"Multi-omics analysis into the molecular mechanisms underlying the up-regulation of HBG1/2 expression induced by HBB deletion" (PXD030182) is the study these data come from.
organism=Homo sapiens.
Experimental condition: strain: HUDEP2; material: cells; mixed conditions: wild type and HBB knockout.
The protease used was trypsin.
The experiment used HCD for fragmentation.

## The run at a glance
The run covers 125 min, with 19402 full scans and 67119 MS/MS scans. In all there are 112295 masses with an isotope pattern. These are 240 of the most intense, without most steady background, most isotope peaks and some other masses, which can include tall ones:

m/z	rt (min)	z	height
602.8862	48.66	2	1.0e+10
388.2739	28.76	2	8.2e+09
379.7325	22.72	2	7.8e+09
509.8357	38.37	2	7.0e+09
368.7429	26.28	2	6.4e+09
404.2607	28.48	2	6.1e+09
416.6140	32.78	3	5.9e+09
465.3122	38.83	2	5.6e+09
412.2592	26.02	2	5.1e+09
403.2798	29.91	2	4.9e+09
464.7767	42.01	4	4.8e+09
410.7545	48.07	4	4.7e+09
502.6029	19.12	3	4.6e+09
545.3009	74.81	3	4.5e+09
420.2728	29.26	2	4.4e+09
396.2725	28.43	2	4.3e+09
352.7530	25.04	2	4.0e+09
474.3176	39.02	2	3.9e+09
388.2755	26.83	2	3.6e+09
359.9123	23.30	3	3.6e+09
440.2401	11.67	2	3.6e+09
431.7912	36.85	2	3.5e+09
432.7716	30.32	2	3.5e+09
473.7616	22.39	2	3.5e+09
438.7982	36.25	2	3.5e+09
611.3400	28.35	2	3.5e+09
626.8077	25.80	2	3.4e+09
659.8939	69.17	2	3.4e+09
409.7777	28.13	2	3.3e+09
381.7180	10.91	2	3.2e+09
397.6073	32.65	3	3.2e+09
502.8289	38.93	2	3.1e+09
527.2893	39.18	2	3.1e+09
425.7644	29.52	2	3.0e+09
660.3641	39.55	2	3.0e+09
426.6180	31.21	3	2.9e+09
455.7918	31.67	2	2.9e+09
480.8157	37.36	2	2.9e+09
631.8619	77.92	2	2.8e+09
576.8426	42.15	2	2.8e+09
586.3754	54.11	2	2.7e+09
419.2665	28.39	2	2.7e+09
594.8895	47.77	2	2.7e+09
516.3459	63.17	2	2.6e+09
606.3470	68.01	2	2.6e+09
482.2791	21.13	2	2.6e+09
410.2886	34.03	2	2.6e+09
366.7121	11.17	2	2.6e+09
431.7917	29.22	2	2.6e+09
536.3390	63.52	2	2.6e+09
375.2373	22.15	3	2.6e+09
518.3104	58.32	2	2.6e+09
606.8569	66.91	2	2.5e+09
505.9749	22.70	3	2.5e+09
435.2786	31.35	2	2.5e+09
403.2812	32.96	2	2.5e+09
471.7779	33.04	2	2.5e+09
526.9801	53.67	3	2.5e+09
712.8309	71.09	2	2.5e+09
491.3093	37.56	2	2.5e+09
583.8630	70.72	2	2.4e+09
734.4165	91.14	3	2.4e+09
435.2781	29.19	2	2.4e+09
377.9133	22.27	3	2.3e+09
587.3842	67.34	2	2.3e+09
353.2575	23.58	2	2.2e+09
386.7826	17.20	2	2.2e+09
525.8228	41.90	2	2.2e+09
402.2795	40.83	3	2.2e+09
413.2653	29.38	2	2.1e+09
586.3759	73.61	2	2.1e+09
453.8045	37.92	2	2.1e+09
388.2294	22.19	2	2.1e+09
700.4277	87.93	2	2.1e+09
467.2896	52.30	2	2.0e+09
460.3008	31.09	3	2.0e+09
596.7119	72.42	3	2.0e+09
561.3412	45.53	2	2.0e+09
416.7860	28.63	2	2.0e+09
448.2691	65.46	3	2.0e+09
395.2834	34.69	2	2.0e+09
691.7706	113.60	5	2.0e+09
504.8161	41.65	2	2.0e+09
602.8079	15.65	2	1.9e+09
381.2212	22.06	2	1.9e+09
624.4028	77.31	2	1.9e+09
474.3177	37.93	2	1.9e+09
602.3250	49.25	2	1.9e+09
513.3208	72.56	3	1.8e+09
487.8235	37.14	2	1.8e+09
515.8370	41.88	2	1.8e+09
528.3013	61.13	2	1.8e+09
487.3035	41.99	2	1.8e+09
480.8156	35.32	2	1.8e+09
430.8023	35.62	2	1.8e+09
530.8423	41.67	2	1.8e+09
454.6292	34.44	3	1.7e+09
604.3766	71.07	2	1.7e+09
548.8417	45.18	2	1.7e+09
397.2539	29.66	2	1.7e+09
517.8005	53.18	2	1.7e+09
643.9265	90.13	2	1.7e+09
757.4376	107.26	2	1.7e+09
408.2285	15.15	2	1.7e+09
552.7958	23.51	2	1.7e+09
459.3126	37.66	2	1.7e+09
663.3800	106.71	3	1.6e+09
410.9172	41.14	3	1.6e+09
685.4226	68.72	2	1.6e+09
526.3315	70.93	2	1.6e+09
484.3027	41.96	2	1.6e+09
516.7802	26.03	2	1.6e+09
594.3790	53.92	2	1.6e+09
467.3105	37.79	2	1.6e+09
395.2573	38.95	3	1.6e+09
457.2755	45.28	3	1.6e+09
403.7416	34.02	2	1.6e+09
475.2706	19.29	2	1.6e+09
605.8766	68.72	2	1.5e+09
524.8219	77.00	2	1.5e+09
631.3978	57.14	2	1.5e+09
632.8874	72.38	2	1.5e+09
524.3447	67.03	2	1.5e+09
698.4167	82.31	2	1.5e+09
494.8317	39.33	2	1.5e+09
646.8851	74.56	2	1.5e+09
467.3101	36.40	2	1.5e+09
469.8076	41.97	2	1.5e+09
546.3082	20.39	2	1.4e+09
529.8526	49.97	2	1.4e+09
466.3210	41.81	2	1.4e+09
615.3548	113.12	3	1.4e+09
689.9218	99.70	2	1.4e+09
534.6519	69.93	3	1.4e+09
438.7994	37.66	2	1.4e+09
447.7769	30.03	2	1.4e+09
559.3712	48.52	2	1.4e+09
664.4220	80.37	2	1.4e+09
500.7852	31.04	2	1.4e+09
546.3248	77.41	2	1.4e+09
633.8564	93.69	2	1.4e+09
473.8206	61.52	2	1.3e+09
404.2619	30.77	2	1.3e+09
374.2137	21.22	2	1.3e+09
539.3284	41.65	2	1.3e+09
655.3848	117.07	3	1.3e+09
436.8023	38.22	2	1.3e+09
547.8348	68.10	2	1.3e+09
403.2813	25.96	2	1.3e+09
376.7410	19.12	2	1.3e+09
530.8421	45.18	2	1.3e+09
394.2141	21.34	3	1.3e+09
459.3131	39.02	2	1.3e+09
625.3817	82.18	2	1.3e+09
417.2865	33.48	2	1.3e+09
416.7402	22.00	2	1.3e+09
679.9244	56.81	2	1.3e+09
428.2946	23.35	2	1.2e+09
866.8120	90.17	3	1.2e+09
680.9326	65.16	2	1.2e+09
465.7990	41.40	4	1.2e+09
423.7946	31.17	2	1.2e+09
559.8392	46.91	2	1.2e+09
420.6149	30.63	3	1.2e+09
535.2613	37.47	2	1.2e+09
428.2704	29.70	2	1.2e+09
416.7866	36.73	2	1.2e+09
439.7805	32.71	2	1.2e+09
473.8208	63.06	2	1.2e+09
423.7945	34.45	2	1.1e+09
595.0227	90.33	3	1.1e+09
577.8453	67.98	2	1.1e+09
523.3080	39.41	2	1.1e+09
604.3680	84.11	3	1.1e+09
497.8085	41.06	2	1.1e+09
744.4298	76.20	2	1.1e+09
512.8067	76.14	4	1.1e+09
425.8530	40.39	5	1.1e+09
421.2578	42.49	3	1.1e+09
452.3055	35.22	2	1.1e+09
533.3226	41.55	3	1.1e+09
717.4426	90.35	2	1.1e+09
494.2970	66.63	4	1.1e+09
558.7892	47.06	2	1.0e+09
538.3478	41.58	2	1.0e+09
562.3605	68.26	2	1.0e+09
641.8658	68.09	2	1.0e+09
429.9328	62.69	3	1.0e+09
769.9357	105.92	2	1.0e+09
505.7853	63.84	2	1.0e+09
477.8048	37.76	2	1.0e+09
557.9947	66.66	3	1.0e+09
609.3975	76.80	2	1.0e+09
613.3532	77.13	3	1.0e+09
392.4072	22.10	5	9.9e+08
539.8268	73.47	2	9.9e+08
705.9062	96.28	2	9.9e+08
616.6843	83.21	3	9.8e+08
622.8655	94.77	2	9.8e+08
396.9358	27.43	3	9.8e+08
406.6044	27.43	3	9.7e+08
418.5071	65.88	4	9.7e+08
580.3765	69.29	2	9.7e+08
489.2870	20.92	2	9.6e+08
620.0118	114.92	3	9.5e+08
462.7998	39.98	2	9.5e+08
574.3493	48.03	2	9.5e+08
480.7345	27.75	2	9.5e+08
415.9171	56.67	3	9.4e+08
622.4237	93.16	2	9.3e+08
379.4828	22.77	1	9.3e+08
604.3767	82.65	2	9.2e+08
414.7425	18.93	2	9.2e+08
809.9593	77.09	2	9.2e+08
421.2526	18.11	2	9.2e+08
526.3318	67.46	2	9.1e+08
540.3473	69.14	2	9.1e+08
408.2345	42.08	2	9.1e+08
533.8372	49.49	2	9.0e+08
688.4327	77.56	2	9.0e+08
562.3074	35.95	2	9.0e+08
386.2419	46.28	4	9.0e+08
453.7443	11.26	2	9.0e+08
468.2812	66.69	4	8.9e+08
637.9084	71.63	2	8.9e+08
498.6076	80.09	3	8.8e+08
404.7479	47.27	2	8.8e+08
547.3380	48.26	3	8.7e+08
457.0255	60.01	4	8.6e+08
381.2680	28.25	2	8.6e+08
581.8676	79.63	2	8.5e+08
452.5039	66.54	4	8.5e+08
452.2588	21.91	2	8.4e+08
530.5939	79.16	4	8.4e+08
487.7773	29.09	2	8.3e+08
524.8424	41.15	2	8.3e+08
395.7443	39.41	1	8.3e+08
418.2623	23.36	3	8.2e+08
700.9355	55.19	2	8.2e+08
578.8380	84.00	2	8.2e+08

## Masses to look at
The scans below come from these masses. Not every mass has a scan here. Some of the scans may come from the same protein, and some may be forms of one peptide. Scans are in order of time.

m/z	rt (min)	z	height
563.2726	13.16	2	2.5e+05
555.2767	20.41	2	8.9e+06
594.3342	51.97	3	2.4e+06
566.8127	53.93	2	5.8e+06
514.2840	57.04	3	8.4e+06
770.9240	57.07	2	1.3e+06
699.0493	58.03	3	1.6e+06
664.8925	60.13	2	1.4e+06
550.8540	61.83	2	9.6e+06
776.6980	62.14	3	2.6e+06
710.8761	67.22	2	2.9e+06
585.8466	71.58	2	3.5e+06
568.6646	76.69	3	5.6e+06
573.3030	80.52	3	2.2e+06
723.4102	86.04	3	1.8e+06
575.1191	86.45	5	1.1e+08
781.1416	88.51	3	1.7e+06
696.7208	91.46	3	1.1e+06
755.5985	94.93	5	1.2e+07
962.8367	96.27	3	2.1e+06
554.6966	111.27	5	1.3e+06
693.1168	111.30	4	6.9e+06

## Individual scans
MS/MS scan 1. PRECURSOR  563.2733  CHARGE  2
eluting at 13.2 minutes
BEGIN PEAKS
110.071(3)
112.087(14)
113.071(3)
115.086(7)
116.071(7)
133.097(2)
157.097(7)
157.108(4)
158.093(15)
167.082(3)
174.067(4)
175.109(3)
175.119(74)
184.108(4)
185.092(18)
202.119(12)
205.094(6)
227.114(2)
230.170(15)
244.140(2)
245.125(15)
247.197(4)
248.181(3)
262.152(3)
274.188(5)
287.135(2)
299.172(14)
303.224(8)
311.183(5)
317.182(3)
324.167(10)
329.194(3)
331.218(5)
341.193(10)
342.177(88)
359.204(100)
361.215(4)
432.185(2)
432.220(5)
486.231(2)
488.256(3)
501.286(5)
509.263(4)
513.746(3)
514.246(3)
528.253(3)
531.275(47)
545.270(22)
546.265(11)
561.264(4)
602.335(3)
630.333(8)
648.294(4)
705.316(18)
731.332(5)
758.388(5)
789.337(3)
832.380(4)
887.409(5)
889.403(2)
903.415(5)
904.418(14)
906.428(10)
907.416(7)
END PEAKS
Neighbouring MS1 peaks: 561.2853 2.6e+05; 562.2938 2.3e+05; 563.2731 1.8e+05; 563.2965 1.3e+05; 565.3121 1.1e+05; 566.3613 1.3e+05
Candidate: [+229.1629]-TM[+15.9949]SEQER - almost certain
From: CCR4-NOT transcription complex subunit 6 (CNOT6, Q9ULM6)
Annotation:
175.119 y1
432.220 y3
561.264 y4
648.294 y5
331.218 b1
157.108 y1-18
158.093 y1-17
287.135 y2-17
731.332 y6-64
501.286 b3-64
630.333 b4-64
758.388 b5-64
303.224 a1
531.275 precursor-64^2
112.087 immonium R-17
230.170 cleaved tag

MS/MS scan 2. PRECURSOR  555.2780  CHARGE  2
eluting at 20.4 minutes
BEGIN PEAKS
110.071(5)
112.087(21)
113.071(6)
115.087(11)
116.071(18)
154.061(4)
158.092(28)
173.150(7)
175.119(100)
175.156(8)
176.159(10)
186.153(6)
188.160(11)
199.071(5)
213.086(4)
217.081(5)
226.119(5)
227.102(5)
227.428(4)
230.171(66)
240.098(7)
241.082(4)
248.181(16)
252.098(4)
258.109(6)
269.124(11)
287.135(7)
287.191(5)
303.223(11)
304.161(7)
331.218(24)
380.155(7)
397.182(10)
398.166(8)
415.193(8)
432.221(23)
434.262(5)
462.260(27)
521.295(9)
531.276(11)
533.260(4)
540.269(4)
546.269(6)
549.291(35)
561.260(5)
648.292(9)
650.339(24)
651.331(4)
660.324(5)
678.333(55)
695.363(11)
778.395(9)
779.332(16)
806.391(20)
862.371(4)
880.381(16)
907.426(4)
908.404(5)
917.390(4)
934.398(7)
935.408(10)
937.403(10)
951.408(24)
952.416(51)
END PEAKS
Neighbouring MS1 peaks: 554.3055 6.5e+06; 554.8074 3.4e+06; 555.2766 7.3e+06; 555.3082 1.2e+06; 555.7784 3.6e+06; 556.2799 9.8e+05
Against scan 1, this peptide measures about 15.99 Da lighter. Recurring here: that scan's b1, y1, y3, y4 and y5.
Candidate: [+229.1629]-TMSEQER - almost certain
From: CCR4-NOT transcription complex subunit 6 (CNOT6, Q9ULM6)
Annotation:
175.119 y1
304.161 y2
432.221 y3
561.260 y4
648.292 y5
779.332 y6
331.218 b1
462.260 b2
549.291 b3
678.333 b4
806.391 b5
158.092 y1-17
287.135 y2-17
415.193 y3-17
531.276 b3-18
660.324 b4-18
303.223 a1
434.262 a2
521.295 a3
650.339 a4
778.395 a5
546.269 precursor-18^2
199.071 internal SE-18
217.081 internal SE
240.098 internal EQ-18
258.109 internal EQ
112.087 immonium R-17
230.171 cleaved tag

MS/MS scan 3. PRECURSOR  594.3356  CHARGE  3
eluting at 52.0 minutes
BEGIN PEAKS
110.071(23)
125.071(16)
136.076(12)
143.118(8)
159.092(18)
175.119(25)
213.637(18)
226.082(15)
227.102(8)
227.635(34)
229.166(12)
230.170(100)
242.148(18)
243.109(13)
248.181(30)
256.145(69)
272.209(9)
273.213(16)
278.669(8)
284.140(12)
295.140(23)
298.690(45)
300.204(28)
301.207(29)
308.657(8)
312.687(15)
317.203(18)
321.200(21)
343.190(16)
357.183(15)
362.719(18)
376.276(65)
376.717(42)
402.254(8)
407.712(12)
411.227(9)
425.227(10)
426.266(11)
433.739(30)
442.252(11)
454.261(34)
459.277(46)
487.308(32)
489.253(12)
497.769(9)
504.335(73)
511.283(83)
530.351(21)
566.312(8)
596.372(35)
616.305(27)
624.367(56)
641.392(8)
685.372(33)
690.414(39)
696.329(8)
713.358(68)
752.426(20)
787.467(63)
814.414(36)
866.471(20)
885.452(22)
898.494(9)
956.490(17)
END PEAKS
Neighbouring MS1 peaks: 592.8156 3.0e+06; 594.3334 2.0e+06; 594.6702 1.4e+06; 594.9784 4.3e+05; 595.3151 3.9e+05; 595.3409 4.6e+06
Candidate: [+229.1629]-SHGLQNQPWQK[+229.1629] - almost certain
From: Transcriptional repressor NF-X1 (NFX1, Q12986)
Annotation:
376.276 y1
504.335 y2
690.414 y3
787.467 y4
317.203 b1
454.261 b2
227.635 b2^2
511.283 b3
256.145 b3^2
624.367 b4
312.687 b4^2
752.426 b5
376.717 b5^2
866.471 b6
433.739 b6^2
497.769 b7^2
487.308 y2-17
898.494 y5-17
425.227 b6-17^2
489.253 b7-17^2
426.266 a2
596.372 a4
242.148 internal LQ
243.109 internal QN
284.140 internal PW
110.071 immonium H
159.092 immonium W
230.170 cleaved tag

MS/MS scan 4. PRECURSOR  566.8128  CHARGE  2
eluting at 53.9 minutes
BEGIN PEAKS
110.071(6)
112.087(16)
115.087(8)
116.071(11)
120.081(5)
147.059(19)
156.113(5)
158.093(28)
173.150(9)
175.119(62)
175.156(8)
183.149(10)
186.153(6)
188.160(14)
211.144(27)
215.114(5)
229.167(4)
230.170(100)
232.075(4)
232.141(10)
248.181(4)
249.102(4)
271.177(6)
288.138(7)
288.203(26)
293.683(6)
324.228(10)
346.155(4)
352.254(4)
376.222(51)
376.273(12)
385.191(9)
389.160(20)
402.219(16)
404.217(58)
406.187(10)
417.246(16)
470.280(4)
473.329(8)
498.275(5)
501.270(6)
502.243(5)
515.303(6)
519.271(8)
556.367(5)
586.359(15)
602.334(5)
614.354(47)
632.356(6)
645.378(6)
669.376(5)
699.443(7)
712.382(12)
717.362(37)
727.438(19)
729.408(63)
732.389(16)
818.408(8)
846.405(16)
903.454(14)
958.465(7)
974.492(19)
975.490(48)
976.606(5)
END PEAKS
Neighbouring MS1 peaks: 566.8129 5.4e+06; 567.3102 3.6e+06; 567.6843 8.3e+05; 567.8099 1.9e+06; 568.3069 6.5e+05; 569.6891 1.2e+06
Candidate: [+229.1629]-C[+71.0371]PLIC[+71.0371]GR - highly likely
From: Transcriptional repressor NF-X1 (NFX1, Q12986)
Annotation:
175.119 y1
232.141 y2
406.187 y3
519.271 y4
632.356 y5
729.408 y6
404.217 b1
501.270 b2
614.354 b3
727.438 b4
158.093 y1-17
215.114 y2-17
389.160 y3-17
502.243 y4-17
712.382 y6-17
376.222 a1
586.359 a3
699.443 a4
183.149 internal PL-28
211.144 internal PL
232.075 internal C[+71.0371]G
288.138 internal IC[+71.0371]
324.228 internal PLI
498.275 internal PLIC[+71.0371]
112.087 immonium R-17
230.170 cleaved tag

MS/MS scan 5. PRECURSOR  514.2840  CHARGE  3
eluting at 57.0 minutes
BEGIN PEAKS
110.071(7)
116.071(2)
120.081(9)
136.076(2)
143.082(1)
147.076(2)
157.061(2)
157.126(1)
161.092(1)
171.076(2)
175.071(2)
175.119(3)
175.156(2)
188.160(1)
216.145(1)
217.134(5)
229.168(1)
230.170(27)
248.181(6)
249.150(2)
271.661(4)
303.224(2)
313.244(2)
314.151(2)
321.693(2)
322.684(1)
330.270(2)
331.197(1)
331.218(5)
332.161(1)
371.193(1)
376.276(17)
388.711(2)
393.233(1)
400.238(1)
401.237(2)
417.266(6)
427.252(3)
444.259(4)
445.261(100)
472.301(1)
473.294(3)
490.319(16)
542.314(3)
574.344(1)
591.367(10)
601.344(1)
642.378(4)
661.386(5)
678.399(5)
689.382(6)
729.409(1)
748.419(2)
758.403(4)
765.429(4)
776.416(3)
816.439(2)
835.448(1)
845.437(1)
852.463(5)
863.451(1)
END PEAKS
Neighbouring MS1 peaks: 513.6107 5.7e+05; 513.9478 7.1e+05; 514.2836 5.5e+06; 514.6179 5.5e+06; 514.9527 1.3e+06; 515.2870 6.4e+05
Candidate: [+229.1629]-TNPFSSSTNK[+229.1629] - almost certain
From: Protein SDA1 homolog (SDAD1, Q9NVU7)
Annotation:
376.276 y1
490.319 y2
591.367 y3
678.399 y4
765.429 y5
852.463 y6
331.218 b1
445.261 b2
542.314 b3
689.382 b4
776.416 b5
863.451 b6
473.294 y2-17
574.344 y3-17
427.252 b2-18
758.403 b5-18
845.437 b6-18
303.224 a1
417.266 a2
661.386 a4
748.419 a5
835.448 a6
147.076 internal SS-28
157.061 internal SS-18
175.071 internal SS
314.151 internal PFS-18
332.161 internal PFS
120.081 immonium F
230.170 cleaved tag

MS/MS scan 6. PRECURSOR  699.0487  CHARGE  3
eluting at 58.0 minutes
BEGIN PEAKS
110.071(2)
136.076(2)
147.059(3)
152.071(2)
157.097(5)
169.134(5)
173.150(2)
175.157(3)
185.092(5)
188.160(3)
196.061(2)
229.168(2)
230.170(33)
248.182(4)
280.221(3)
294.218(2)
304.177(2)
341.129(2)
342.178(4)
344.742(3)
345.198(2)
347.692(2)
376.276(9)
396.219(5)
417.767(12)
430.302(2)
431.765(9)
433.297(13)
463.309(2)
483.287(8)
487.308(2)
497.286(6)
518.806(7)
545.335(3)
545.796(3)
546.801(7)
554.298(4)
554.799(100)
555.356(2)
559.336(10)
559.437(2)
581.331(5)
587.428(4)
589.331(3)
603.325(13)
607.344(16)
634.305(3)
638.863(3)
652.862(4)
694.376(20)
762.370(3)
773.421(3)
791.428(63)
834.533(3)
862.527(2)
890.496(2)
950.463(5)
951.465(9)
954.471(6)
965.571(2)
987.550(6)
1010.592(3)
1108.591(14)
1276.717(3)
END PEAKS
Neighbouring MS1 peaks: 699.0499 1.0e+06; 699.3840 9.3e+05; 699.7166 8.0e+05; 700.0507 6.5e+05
Candidate: [+229.1629]-K[+229.1629]TC[+71.0371]MDPVPSC[+71.0371]GK[+229.1629] - highly likely
From: Transcriptional repressor NF-X1 (NFX1, Q12986)
Annotation:
376.276 y1
433.297 y2
607.344 y3
304.177 y3^2
694.376 y4
347.692 y4^2
791.428 y5
396.219 y5^2
890.496 y6
987.550 y7
587.428 b1
294.218 b1^2
344.742 b2^2
862.527 b3
431.765 b3^2
497.286 b4^2
1108.591 b5
554.799 b5^2
603.325 b6^2
652.862 b7^2
589.331 y3-18
773.421 y5-18
545.796 b5-18^2
559.437 a1
834.533 a3
157.097 internal PS-28
185.092 internal PS
230.170 cleaved tag

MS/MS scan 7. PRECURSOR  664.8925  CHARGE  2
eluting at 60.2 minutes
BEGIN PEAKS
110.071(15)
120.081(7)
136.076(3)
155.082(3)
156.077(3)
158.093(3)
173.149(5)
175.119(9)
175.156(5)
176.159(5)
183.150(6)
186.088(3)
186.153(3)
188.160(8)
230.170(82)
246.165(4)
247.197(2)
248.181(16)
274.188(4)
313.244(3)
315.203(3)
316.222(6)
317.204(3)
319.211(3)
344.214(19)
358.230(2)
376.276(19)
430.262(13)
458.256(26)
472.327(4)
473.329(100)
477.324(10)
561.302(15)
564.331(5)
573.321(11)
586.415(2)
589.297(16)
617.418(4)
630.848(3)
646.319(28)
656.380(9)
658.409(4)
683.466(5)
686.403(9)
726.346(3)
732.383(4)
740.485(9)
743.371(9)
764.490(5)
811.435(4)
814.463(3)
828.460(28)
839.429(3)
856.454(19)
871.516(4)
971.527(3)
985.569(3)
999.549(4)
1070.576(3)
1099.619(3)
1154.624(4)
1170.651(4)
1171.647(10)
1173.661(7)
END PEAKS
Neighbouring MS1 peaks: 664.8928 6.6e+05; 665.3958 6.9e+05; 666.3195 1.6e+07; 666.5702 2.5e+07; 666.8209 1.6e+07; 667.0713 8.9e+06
Candidate: [+229.1629]-NNMGPIPK[+229.1629] - almost certain
From: Transcriptional repressor NF-X1 (NFX1, Q12986)
Annotation:
376.276 y1
473.329 y2
586.415 y3
683.466 y4
740.485 y5
985.569 y7
344.214 b1
458.256 b2
589.297 b3
646.319 b4
743.371 b5
856.454 b6
726.346 b5-17
839.429 b6-17
316.222 a1
430.262 a2
561.302 a3
828.460 a6
656.380 precursor-17^2
155.082 internal GP
230.170 cleaved tag

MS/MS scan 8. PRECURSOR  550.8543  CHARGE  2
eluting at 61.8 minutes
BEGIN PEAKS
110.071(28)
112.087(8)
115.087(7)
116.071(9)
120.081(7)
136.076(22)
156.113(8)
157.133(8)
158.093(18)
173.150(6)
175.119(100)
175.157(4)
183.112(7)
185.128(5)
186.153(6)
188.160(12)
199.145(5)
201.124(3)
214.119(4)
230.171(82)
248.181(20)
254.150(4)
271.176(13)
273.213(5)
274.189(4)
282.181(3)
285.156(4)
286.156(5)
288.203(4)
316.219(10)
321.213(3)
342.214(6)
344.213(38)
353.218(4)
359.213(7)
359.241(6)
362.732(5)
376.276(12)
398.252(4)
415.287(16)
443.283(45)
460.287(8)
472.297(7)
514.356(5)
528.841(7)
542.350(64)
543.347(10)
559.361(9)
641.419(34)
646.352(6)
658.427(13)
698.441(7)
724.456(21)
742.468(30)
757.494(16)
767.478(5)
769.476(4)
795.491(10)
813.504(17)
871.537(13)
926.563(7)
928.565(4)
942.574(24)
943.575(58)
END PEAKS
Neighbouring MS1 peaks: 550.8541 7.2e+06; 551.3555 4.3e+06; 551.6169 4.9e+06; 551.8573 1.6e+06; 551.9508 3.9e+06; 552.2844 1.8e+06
Candidate: [+229.1629]-NVVVTAIR - almost certain
From: Transcriptional repressor NF-X1 (NFX1, Q12986)
Annotation:
175.119 y1
288.203 y2
359.241 y3
460.287 y4
559.361 y5
658.427 y6
757.494 y7
344.213 b1
443.283 b2
542.350 b3
641.419 b4
742.468 b5
813.504 b6
158.093 y1-17
271.176 y2-17
342.214 y3-17
724.456 b5-18
795.491 b6-18
316.219 a1
415.287 a2
514.356 a3
157.133 internal AI-28
183.112 internal VT-18
185.128 internal AI
199.145 internal VV
201.124 internal VT
112.087 immonium R-17
230.171 cleaved tag

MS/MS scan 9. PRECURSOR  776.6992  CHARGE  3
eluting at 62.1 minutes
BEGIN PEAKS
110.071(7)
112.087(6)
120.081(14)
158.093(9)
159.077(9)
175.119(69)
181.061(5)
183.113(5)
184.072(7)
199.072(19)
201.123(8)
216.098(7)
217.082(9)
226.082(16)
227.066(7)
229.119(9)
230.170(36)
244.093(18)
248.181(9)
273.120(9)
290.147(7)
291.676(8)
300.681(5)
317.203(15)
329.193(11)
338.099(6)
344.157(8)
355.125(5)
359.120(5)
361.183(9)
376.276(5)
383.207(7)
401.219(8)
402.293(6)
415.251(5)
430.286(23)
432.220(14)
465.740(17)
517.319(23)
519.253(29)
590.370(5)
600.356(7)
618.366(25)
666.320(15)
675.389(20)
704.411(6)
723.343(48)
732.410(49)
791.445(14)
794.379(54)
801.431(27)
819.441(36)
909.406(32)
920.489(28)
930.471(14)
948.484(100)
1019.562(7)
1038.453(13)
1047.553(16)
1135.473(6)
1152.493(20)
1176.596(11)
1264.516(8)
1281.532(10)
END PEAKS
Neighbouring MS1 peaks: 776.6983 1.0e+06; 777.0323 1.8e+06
Candidate: [+229.1629]-SLSTGGSEVENEDAGFSAADR - almost certain
From: TBC1 domain family member 14 (TBC1D14, Q9P2M4)
Annotation:
175.119 y1
290.147 y2
361.183 y3
432.220 y4
519.253 y5
666.320 y6
723.343 y7
794.379 y8
909.406 y9
1038.453 y10
1152.493 y11
1281.532 y12
317.203 b1
430.286 b2
517.319 b3
618.366 b4
675.389 b5
732.410 b6
819.441 b7
948.484 b8
1047.553 b9
1176.596 b10
158.093 y1-17
273.120 y2-17
344.157 y3-17
1135.473 y11-17
1264.516 y12-17
600.356 b4-18
801.431 b7-18
930.471 b8-18
402.293 a2
590.370 a4
704.411 a6
791.445 a7
920.489 a8
1019.562 a9
159.077 internal TG
183.113 internal LS-18
199.072 internal SE-18
201.123 internal LS
216.098 internal TGG
217.082 internal SE
226.082 internal EN-18
229.119 internal EV
244.093 internal EN
359.120 internal NED
112.087 immonium R-17
120.081 immonium F
230.170 cleaved tag

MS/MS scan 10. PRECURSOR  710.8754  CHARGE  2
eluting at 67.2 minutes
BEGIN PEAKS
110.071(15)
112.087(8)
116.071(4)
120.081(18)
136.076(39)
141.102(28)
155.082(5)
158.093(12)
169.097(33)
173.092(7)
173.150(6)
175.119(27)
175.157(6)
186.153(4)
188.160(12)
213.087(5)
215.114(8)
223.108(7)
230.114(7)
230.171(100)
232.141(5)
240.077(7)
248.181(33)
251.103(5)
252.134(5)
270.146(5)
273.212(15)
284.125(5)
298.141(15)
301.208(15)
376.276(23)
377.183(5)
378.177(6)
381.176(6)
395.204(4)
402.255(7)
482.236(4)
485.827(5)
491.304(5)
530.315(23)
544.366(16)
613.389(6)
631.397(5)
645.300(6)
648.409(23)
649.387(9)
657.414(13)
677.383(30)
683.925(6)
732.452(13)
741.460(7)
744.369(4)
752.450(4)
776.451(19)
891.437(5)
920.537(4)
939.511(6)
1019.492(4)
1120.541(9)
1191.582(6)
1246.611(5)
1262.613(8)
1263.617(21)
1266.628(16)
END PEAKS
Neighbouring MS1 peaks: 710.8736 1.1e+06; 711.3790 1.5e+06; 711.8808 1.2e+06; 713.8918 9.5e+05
Candidate: [+229.1629]-ATQFVYSYGR - almost certain
From: Transcriptional repressor NF-X1 (NFX1, Q12986)
Annotation:
175.119 y1
232.141 y2
395.204 y3
482.236 y4
645.300 y5
744.369 y6
891.437 y7
1019.492 y8
1120.541 y9
301.208 b1
402.255 b2
530.315 b3
677.383 b4
776.451 b5
939.511 b6
158.093 y1-17
215.114 y2-17
378.177 y3-17
273.212 a1
649.387 a4
377.183 internal TQF
112.087 immonium R-17
120.081 immonium F
136.076 immonium Y
230.171 cleaved tag

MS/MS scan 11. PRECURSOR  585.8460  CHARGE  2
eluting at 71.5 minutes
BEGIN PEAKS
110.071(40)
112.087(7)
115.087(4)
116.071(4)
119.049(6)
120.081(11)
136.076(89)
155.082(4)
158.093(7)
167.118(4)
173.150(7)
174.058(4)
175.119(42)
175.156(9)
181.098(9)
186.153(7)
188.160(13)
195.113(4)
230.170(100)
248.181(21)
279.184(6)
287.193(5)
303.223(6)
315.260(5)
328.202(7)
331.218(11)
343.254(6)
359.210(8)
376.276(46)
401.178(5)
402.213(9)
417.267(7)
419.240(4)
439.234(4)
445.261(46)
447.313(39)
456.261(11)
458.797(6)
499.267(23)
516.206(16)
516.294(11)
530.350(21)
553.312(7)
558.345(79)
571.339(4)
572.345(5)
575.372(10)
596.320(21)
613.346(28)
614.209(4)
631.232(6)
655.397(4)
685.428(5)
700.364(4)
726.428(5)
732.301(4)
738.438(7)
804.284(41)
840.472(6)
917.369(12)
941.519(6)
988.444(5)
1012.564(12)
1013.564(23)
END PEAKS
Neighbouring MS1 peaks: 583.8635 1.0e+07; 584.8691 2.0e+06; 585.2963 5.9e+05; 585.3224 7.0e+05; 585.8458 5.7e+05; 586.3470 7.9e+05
Candidate: [+229.1629]-TNLPPPFR - almost certain
From: UPF0538 protein C2orf76 (C2orf76, Q3KRA6)
Annotation:
175.119 y1
419.240 y3
516.294 y4
613.346 y5
726.428 y6
840.472 y7
331.218 b1
445.261 b2
558.345 b3
655.397 b4
158.093 y1-17
402.213 y3-17
499.267 y4-17
596.320 y5-17
303.223 a1
417.267 a2
530.350 a3
439.234 internal PPPF
112.087 immonium R-17
120.081 immonium F
230.170 cleaved tag

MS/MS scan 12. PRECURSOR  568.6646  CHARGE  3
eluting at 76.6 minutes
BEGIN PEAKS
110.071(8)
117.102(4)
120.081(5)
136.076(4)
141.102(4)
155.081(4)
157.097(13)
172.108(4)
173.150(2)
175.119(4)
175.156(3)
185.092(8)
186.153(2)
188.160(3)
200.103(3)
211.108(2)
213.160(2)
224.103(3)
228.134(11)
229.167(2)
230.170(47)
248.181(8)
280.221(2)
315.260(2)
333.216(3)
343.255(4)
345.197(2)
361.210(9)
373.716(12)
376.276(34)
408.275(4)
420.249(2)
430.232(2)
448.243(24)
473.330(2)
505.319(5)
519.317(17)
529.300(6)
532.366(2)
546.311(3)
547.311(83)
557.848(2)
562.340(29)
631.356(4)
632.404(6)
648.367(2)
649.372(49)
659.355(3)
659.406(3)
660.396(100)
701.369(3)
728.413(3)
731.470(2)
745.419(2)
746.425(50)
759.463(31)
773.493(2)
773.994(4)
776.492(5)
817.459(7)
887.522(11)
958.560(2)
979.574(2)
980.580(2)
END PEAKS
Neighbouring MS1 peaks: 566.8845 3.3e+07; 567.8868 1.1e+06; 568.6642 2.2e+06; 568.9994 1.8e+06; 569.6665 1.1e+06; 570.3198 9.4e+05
Candidate: [+229.1629]-MSVIVQAPSGEK[+229.1629] - almost certain
From: Phospholipid-transporting ATPase IF (ATP11B, Q9Y2G3)
Annotation:
376.276 y1
505.319 y2
562.340 y3
649.372 y4
746.425 y5
373.716 y5^2
817.459 y6
361.210 b1
448.243 b2
547.311 b3
660.396 b4
759.463 b5
887.522 b6
958.560 b7
631.356 y4-18
728.413 y5-18
430.232 b2-18
529.300 b3-18
333.216 a1
420.249 a2
519.317 a3
632.404 a4
731.470 a5
157.097 internal PS-28
172.108 internal QA-28
185.092 internal PS
200.103 internal QA
213.160 internal VI
228.134 internal VQ
230.170 cleaved tag

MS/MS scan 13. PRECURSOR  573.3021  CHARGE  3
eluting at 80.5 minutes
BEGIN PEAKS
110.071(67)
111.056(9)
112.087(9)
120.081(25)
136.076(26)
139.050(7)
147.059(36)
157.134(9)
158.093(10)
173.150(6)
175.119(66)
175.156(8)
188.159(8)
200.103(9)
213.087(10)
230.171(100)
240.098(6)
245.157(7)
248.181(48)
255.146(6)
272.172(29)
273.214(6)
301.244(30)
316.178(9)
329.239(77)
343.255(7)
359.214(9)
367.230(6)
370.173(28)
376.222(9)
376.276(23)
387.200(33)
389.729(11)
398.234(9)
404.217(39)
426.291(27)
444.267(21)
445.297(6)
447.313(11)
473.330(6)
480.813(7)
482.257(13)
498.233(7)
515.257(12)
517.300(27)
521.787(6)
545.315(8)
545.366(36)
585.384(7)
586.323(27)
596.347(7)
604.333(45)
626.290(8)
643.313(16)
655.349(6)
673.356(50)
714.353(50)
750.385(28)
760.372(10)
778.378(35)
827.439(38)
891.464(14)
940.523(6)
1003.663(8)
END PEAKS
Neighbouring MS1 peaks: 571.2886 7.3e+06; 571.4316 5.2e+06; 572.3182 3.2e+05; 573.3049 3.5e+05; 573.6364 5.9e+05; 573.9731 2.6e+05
Candidate: [+229.1629]-C[+71.0371]LSC[+71.0371]ILAQQPDR - highly likely
From: Tumor necrosis factor receptor type 1-associated DEATH domain protein (TRADD, Q15628)
Annotation:
175.119 y1
387.200 y3
515.257 y4
643.313 y5
714.353 y6
827.439 y7
940.523 y8
404.217 b1
517.300 b2
604.333 b3
778.378 b4
891.464 b5
158.093 y1-17
370.173 y3-17
498.233 y4-17
626.290 y5-17
586.323 b3-18
760.372 b4-18
376.222 a1
750.385 a4
112.087 immonium R-17
230.171 cleaved tag

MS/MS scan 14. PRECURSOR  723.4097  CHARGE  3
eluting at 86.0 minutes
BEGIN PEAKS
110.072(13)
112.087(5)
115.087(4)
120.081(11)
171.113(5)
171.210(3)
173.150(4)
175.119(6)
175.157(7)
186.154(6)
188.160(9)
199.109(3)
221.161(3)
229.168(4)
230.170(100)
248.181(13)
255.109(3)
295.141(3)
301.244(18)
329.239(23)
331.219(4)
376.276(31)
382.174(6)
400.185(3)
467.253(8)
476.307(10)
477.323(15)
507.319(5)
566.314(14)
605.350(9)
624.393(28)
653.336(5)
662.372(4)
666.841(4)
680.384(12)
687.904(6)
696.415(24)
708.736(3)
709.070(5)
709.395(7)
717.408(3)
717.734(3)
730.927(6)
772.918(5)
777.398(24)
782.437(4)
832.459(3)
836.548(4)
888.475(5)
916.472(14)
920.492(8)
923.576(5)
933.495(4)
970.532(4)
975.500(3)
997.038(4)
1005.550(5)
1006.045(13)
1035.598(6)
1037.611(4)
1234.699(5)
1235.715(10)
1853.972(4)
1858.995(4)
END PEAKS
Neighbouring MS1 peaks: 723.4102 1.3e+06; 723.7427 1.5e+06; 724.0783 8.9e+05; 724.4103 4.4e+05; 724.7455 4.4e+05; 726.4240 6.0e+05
Candidate: [+229.1629]-VFEGN[+0.9840]RPTNSIVFTK[+229.1629] - almost certain
From: Glucose-6-phosphate isomerase (GPI, P06744)
Annotation:
376.276 y1
477.323 y2
624.393 y3
836.548 y5
923.576 y6
1037.611 y7
1235.715 y9
696.415 y10^2
782.437 y12^2
920.492 y14^2
329.239 b1
476.307 b2
605.350 b3
662.372 b4
777.398 b5
933.495 b6
467.253 b6^2
666.841 b10^2
772.918 b12^2
687.904 y10-17^2
916.472 b6-17
301.244 a1
717.408 precursor-18^3
717.734 precursor-17^3
171.113 internal PT-28
199.109 internal PT
400.185 internal PTNS
112.087 immonium R-17
120.081 immonium F
230.170 cleaved tag

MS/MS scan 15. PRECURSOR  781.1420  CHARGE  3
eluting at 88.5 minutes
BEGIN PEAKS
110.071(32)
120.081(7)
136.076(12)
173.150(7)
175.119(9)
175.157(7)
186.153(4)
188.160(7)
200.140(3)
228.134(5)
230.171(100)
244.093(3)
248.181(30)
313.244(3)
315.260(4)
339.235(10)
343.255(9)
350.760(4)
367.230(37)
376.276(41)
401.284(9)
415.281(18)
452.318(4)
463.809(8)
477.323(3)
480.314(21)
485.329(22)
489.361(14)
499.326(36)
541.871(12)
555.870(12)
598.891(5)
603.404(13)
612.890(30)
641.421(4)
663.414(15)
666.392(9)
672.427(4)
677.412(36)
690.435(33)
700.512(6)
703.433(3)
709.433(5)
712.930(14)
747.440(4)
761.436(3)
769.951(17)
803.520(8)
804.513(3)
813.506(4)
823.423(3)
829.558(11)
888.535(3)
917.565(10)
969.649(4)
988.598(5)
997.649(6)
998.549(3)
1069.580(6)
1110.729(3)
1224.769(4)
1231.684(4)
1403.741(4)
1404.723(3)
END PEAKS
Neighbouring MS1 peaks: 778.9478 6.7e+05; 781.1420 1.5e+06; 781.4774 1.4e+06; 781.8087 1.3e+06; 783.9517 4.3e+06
Candidate: [+229.1629]-LK[+229.1629]EPALNEANLSNLK[+229.1629] - almost certain
From: Proteasome activator complex subunit 1 (PSME1, Q06323)
Annotation:
376.276 y1
489.361 y2
603.404 y3
690.435 y4
803.520 y5
917.565 y6
988.598 y7
1231.684 y9
343.255 b1
700.512 b2
350.760 b2^2
829.558 b3
415.281 b3^2
463.809 b4^2
997.649 b5
499.326 b5^2
1110.729 b6
555.870 b6^2
1224.769 b7
612.890 b7^2
677.412 b8^2
712.930 b9^2
769.951 b10^2
672.427 y4-18
761.436 b10-17^2
315.260 a1
969.649 a5
200.140 internal LN-28
228.134 internal LN
244.093 internal NE
230.171 cleaved tag

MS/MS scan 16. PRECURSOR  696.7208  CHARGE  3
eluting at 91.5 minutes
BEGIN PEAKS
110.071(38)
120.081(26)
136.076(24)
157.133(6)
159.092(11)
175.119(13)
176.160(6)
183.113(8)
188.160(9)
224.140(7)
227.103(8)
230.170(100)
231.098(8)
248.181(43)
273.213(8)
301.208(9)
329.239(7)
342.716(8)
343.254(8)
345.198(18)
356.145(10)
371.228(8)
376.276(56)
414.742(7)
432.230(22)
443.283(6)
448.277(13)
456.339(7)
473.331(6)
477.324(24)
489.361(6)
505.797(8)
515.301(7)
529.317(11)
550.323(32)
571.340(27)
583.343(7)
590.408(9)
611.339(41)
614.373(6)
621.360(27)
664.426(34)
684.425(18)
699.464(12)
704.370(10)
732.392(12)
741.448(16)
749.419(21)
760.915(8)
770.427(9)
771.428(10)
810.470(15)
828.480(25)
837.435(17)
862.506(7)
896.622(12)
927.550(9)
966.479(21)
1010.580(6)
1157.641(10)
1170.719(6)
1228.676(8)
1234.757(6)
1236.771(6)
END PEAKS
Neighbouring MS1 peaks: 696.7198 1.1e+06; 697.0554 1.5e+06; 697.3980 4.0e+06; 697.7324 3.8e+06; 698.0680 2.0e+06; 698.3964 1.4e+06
Candidate: unassigned

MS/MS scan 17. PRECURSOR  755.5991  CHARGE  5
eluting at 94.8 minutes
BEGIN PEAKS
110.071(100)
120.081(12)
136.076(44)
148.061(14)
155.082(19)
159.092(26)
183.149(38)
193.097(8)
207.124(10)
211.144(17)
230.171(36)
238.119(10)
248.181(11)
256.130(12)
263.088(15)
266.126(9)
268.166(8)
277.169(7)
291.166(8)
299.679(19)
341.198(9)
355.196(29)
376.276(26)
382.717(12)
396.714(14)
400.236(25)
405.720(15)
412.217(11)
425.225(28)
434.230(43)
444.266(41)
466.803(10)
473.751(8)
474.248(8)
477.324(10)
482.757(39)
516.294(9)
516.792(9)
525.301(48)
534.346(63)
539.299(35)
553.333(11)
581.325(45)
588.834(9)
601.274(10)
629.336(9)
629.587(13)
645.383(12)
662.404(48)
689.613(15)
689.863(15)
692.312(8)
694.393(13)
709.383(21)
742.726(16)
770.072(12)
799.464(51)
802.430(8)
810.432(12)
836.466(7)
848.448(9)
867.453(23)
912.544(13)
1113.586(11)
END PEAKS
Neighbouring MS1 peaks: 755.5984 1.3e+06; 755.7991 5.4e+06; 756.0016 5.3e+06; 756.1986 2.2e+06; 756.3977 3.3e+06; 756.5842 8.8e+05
Candidate: [+229.1629]-VDHQTGPIVWGEPGTNGQHAFYQLIHQGTK[+229.1629] - almost certain
From: Glucose-6-phosphate isomerase (GPI, P06744)
Annotation:
376.276 y1
477.324 y2
534.346 y3
662.404 y4
799.464 y5
400.236 y5^2
912.544 y6
836.466 y12^2
1113.586 y18^2
742.726 y18^3
444.266 b2
581.325 b3
291.166 b3^2
709.383 b4
355.196 b4^2
810.432 b5
405.720 b5^2
867.453 b6
434.230 b6^2
482.757 b7^2
539.299 b8^2
588.834 b9^2
645.383 y4-17
396.714 b5-18^2
425.225 b6-18^2
473.751 b7-18^2
474.248 b7-17^2
553.333 a3
155.082 internal GP
183.149 internal PI-28
211.144 internal PI
238.119 internal TGP-18
256.130 internal TGP
266.126 internal HQ
268.166 internal GPI
110.071 immonium H
120.081 immonium F
136.076 immonium Y
159.092 immonium W
230.171 cleaved tag

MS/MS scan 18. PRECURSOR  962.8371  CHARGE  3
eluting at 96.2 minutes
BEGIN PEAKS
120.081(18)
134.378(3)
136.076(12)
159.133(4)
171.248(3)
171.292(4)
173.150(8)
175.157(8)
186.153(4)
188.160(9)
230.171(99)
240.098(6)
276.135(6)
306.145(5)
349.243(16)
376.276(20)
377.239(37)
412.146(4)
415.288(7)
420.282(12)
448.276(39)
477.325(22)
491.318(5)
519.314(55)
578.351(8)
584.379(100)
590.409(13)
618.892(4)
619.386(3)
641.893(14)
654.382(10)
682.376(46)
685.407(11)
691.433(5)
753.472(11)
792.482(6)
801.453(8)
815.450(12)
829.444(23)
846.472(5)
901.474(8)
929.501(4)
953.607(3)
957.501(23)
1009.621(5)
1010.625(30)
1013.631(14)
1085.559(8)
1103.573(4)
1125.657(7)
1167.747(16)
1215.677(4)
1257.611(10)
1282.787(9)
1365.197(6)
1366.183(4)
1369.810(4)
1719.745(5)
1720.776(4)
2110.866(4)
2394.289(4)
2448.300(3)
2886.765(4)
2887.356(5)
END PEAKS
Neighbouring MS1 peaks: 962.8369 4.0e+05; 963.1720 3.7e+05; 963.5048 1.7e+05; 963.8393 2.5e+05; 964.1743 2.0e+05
Candidate: [+229.1629]-FAAYFQQGDMESN[+0.9840]GK[+229.1629]YITK[+229.1629] - almost certain
From: Glucose-6-phosphate isomerase (GPI, P06744)
Annotation:
376.276 y1
477.325 y2
590.409 y3
753.472 y4
1167.747 y6
584.379 y6^2
1282.787 y7
641.893 y7^2
1369.810 y8
685.407 y8^2
815.450 y10^2
901.474 y12^2
377.239 b1
448.276 b2
519.314 b3
682.376 b4
829.444 b5
957.501 b6
1085.559 b7
1257.611 b9
1719.745 b13
349.243 a1
420.282 a2
491.318 a3
654.382 a4
801.453 a5
276.135 internal FQ
306.145 internal AAY
415.288 internal GK[+229.1629]
578.351 internal GK[+229.1629]Y
691.433 internal GK[+229.1629]YI
120.081 immonium F
136.076 immonium Y
230.171 cleaved tag

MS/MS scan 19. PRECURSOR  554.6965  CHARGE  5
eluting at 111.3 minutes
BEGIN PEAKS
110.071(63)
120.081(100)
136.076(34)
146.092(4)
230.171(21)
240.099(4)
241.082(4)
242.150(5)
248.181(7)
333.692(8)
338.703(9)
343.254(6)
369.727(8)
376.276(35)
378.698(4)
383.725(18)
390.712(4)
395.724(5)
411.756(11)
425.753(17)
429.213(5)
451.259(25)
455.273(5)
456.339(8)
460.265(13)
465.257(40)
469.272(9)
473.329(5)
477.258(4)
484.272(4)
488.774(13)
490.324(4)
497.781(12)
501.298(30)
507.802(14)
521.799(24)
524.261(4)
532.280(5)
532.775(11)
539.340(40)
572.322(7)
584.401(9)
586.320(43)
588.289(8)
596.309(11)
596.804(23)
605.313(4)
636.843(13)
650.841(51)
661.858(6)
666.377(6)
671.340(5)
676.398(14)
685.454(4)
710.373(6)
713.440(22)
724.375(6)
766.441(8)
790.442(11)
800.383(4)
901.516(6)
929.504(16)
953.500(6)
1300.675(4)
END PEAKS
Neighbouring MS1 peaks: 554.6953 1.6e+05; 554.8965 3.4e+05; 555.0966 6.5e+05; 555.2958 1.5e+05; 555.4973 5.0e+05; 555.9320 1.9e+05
Candidate: [+229.1629]-RDPPAYIEEFLQQYNHYK[+229.1629] - almost certain
From: Protein SDA1 homolog (SDAD1, Q9NVU7)
Annotation:
376.276 y1
539.340 y2
676.398 y3
338.703 y3^2
790.442 y4
395.724 y4^2
953.500 y5
477.258 y5^2
605.313 y7^2
661.858 y8^2
501.298 b2
766.441 b5
383.725 b5^2
929.504 b6
465.257 b6^2
521.799 b7^2
586.320 b8^2
1300.675 b9
650.841 b9^2
724.375 b10^2
532.775 y6-17^2
596.804 y7-17^2
484.272 b2-17
242.150 b2-18^2
901.516 a6
429.213 internal PPAY
671.340 internal PPAYIE
110.071 immonium H
120.081 immonium F
136.076 immonium Y
230.171 cleaved tag

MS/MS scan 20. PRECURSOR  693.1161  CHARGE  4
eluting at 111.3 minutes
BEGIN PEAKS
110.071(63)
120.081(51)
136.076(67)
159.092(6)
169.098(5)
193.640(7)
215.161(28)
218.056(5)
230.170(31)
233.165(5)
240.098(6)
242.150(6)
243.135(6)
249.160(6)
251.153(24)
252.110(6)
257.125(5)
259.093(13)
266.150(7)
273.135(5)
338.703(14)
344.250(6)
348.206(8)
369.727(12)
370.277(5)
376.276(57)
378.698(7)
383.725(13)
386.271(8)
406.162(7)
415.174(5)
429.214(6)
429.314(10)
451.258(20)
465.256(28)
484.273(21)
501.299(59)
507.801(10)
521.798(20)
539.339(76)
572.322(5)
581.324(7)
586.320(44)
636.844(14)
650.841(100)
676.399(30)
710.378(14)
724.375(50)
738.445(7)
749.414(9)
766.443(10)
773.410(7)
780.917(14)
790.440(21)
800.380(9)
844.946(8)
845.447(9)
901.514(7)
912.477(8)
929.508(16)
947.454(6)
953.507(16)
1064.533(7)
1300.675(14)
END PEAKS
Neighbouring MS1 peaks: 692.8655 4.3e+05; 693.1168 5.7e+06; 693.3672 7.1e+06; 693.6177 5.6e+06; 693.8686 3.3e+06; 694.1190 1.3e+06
The same neutral mass as scan 19, at another charge and at about the same time. Recurring here: that scan's b9^2, b10^2, y1, y2, y3, y3^2, y4 and y5.
Candidate: [+229.1629]-RDPPAYIEEFLQQYNHYK[+229.1629] - almost certain
From: Protein SDA1 homolog (SDAD1, Q9NVU7)
Annotation:
376.276 y1
539.339 y2
676.399 y3
338.703 y3^2
790.440 y4
953.507 y5
386.271 b1
193.640 b1^2
501.299 b2
251.153 b2^2
348.206 b4^2
766.443 b5
383.725 b5^2
929.508 b6
465.256 b6^2
521.798 b7^2
586.320 b8^2
1300.675 b9
650.841 b9^2
724.375 b10^2
780.917 b11^2
844.946 b12^2
773.410 y4-17
1064.533 y6-17
484.273 b2-17
242.150 b2-18^2
581.324 b3-17
749.414 b5-17
912.477 b6-17
738.445 a5
901.514 a6
169.098 internal PA
243.135 internal IE
252.110 internal NH
257.125 internal QQ
259.093 internal EE
266.150 internal PPA
406.162 internal EEF
415.174 internal YNH
429.214 internal PPAY
110.071 immonium H
120.081 immonium F
136.076 immonium Y
230.170 cleaved tag
845.447 b12^2 iso1

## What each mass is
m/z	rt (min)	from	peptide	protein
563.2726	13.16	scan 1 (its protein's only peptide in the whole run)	[+229.1629]-TM[+15.9949]SEQER	CNOT6 (rests on one peptide)
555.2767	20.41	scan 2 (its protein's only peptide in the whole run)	[+229.1629]-TMSEQER	CNOT6 (rests on one peptide)
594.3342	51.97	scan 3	[+229.1629]-SHGLQNQPWQK[+229.1629]	NFX1
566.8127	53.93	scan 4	[+229.1629]-C[+71.0371]PLIC[+71.0371]GR	NFX1
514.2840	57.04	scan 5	[+229.1629]-TNPFSSSTNK[+229.1629]	SDAD1
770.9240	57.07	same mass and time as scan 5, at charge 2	[+229.1629]-TNPFSSSTNK[+229.1629]	SDAD1
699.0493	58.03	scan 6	[+229.1629]-K[+229.1629]TC[+71.0371]MDPVPSC[+71.0371]GK[+229.1629]	NFX1
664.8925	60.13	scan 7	[+229.1629]-NNMGPIPK[+229.1629]	NFX1
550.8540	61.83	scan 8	[+229.1629]-NVVVTAIR	NFX1
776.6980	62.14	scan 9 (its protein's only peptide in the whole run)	[+229.1629]-SLSTGGSEVENEDAGFSAADR	TBC1D14 (rests on one peptide)
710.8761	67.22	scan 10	[+229.1629]-ATQFVYSYGR	NFX1
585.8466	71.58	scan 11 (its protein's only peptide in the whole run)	[+229.1629]-TNLPPPFR	C2orf76 (rests on one peptide)
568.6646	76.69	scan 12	[+229.1629]-MSVIVQAPSGEK[+229.1629]	ATP11B
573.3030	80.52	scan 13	[+229.1629]-C[+71.0371]LSC[+71.0371]ILAQQPDR	TRADD
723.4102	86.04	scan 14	[+229.1629]-VFEGN[+0.9840]RPTNSIVFTK[+229.1629]	GPI
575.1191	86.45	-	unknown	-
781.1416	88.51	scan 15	[+229.1629]-LK[+229.1629]EPALNEANLSNLK[+229.1629]	PSME1
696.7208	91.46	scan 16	unknown	-
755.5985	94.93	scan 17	[+229.1629]-VDHQTGPIVWGEPGTNGQHAFYQLIHQGTK[+229.1629]	GPI
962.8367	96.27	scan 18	[+229.1629]-FAAYFQQGDMESN[+0.9840]GK[+229.1629]YITK[+229.1629]	GPI
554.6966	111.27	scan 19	[+229.1629]-RDPPAYIEEFLQQYNHYK[+229.1629]	SDAD1
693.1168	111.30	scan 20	[+229.1629]-RDPPAYIEEFLQQYNHYK[+229.1629]	SDAD1

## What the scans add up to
- Scans 3, 4, 6, 7, 8 and 10: 6 peptides of Transcriptional repressor NF-X1 (NFX1, Q12986). These scans cover residues 98-108, 171-180, 276-283, 613-624, 711-717 and 1055-1062 of its 1120 residues.
- Scans 5, 19 and 20: 2 peptides of Protein SDA1 homolog (SDAD1, Q9NVU7). These scans cover residues 22-39 and 634-643 of its 687 residues.
- Scans 14, 17 and 18: 3 peptides of Glucose-6-phosphate isomerase (GPI, P06744). These scans cover residues 348-366, 371-400 and 467-481 of its 558 residues.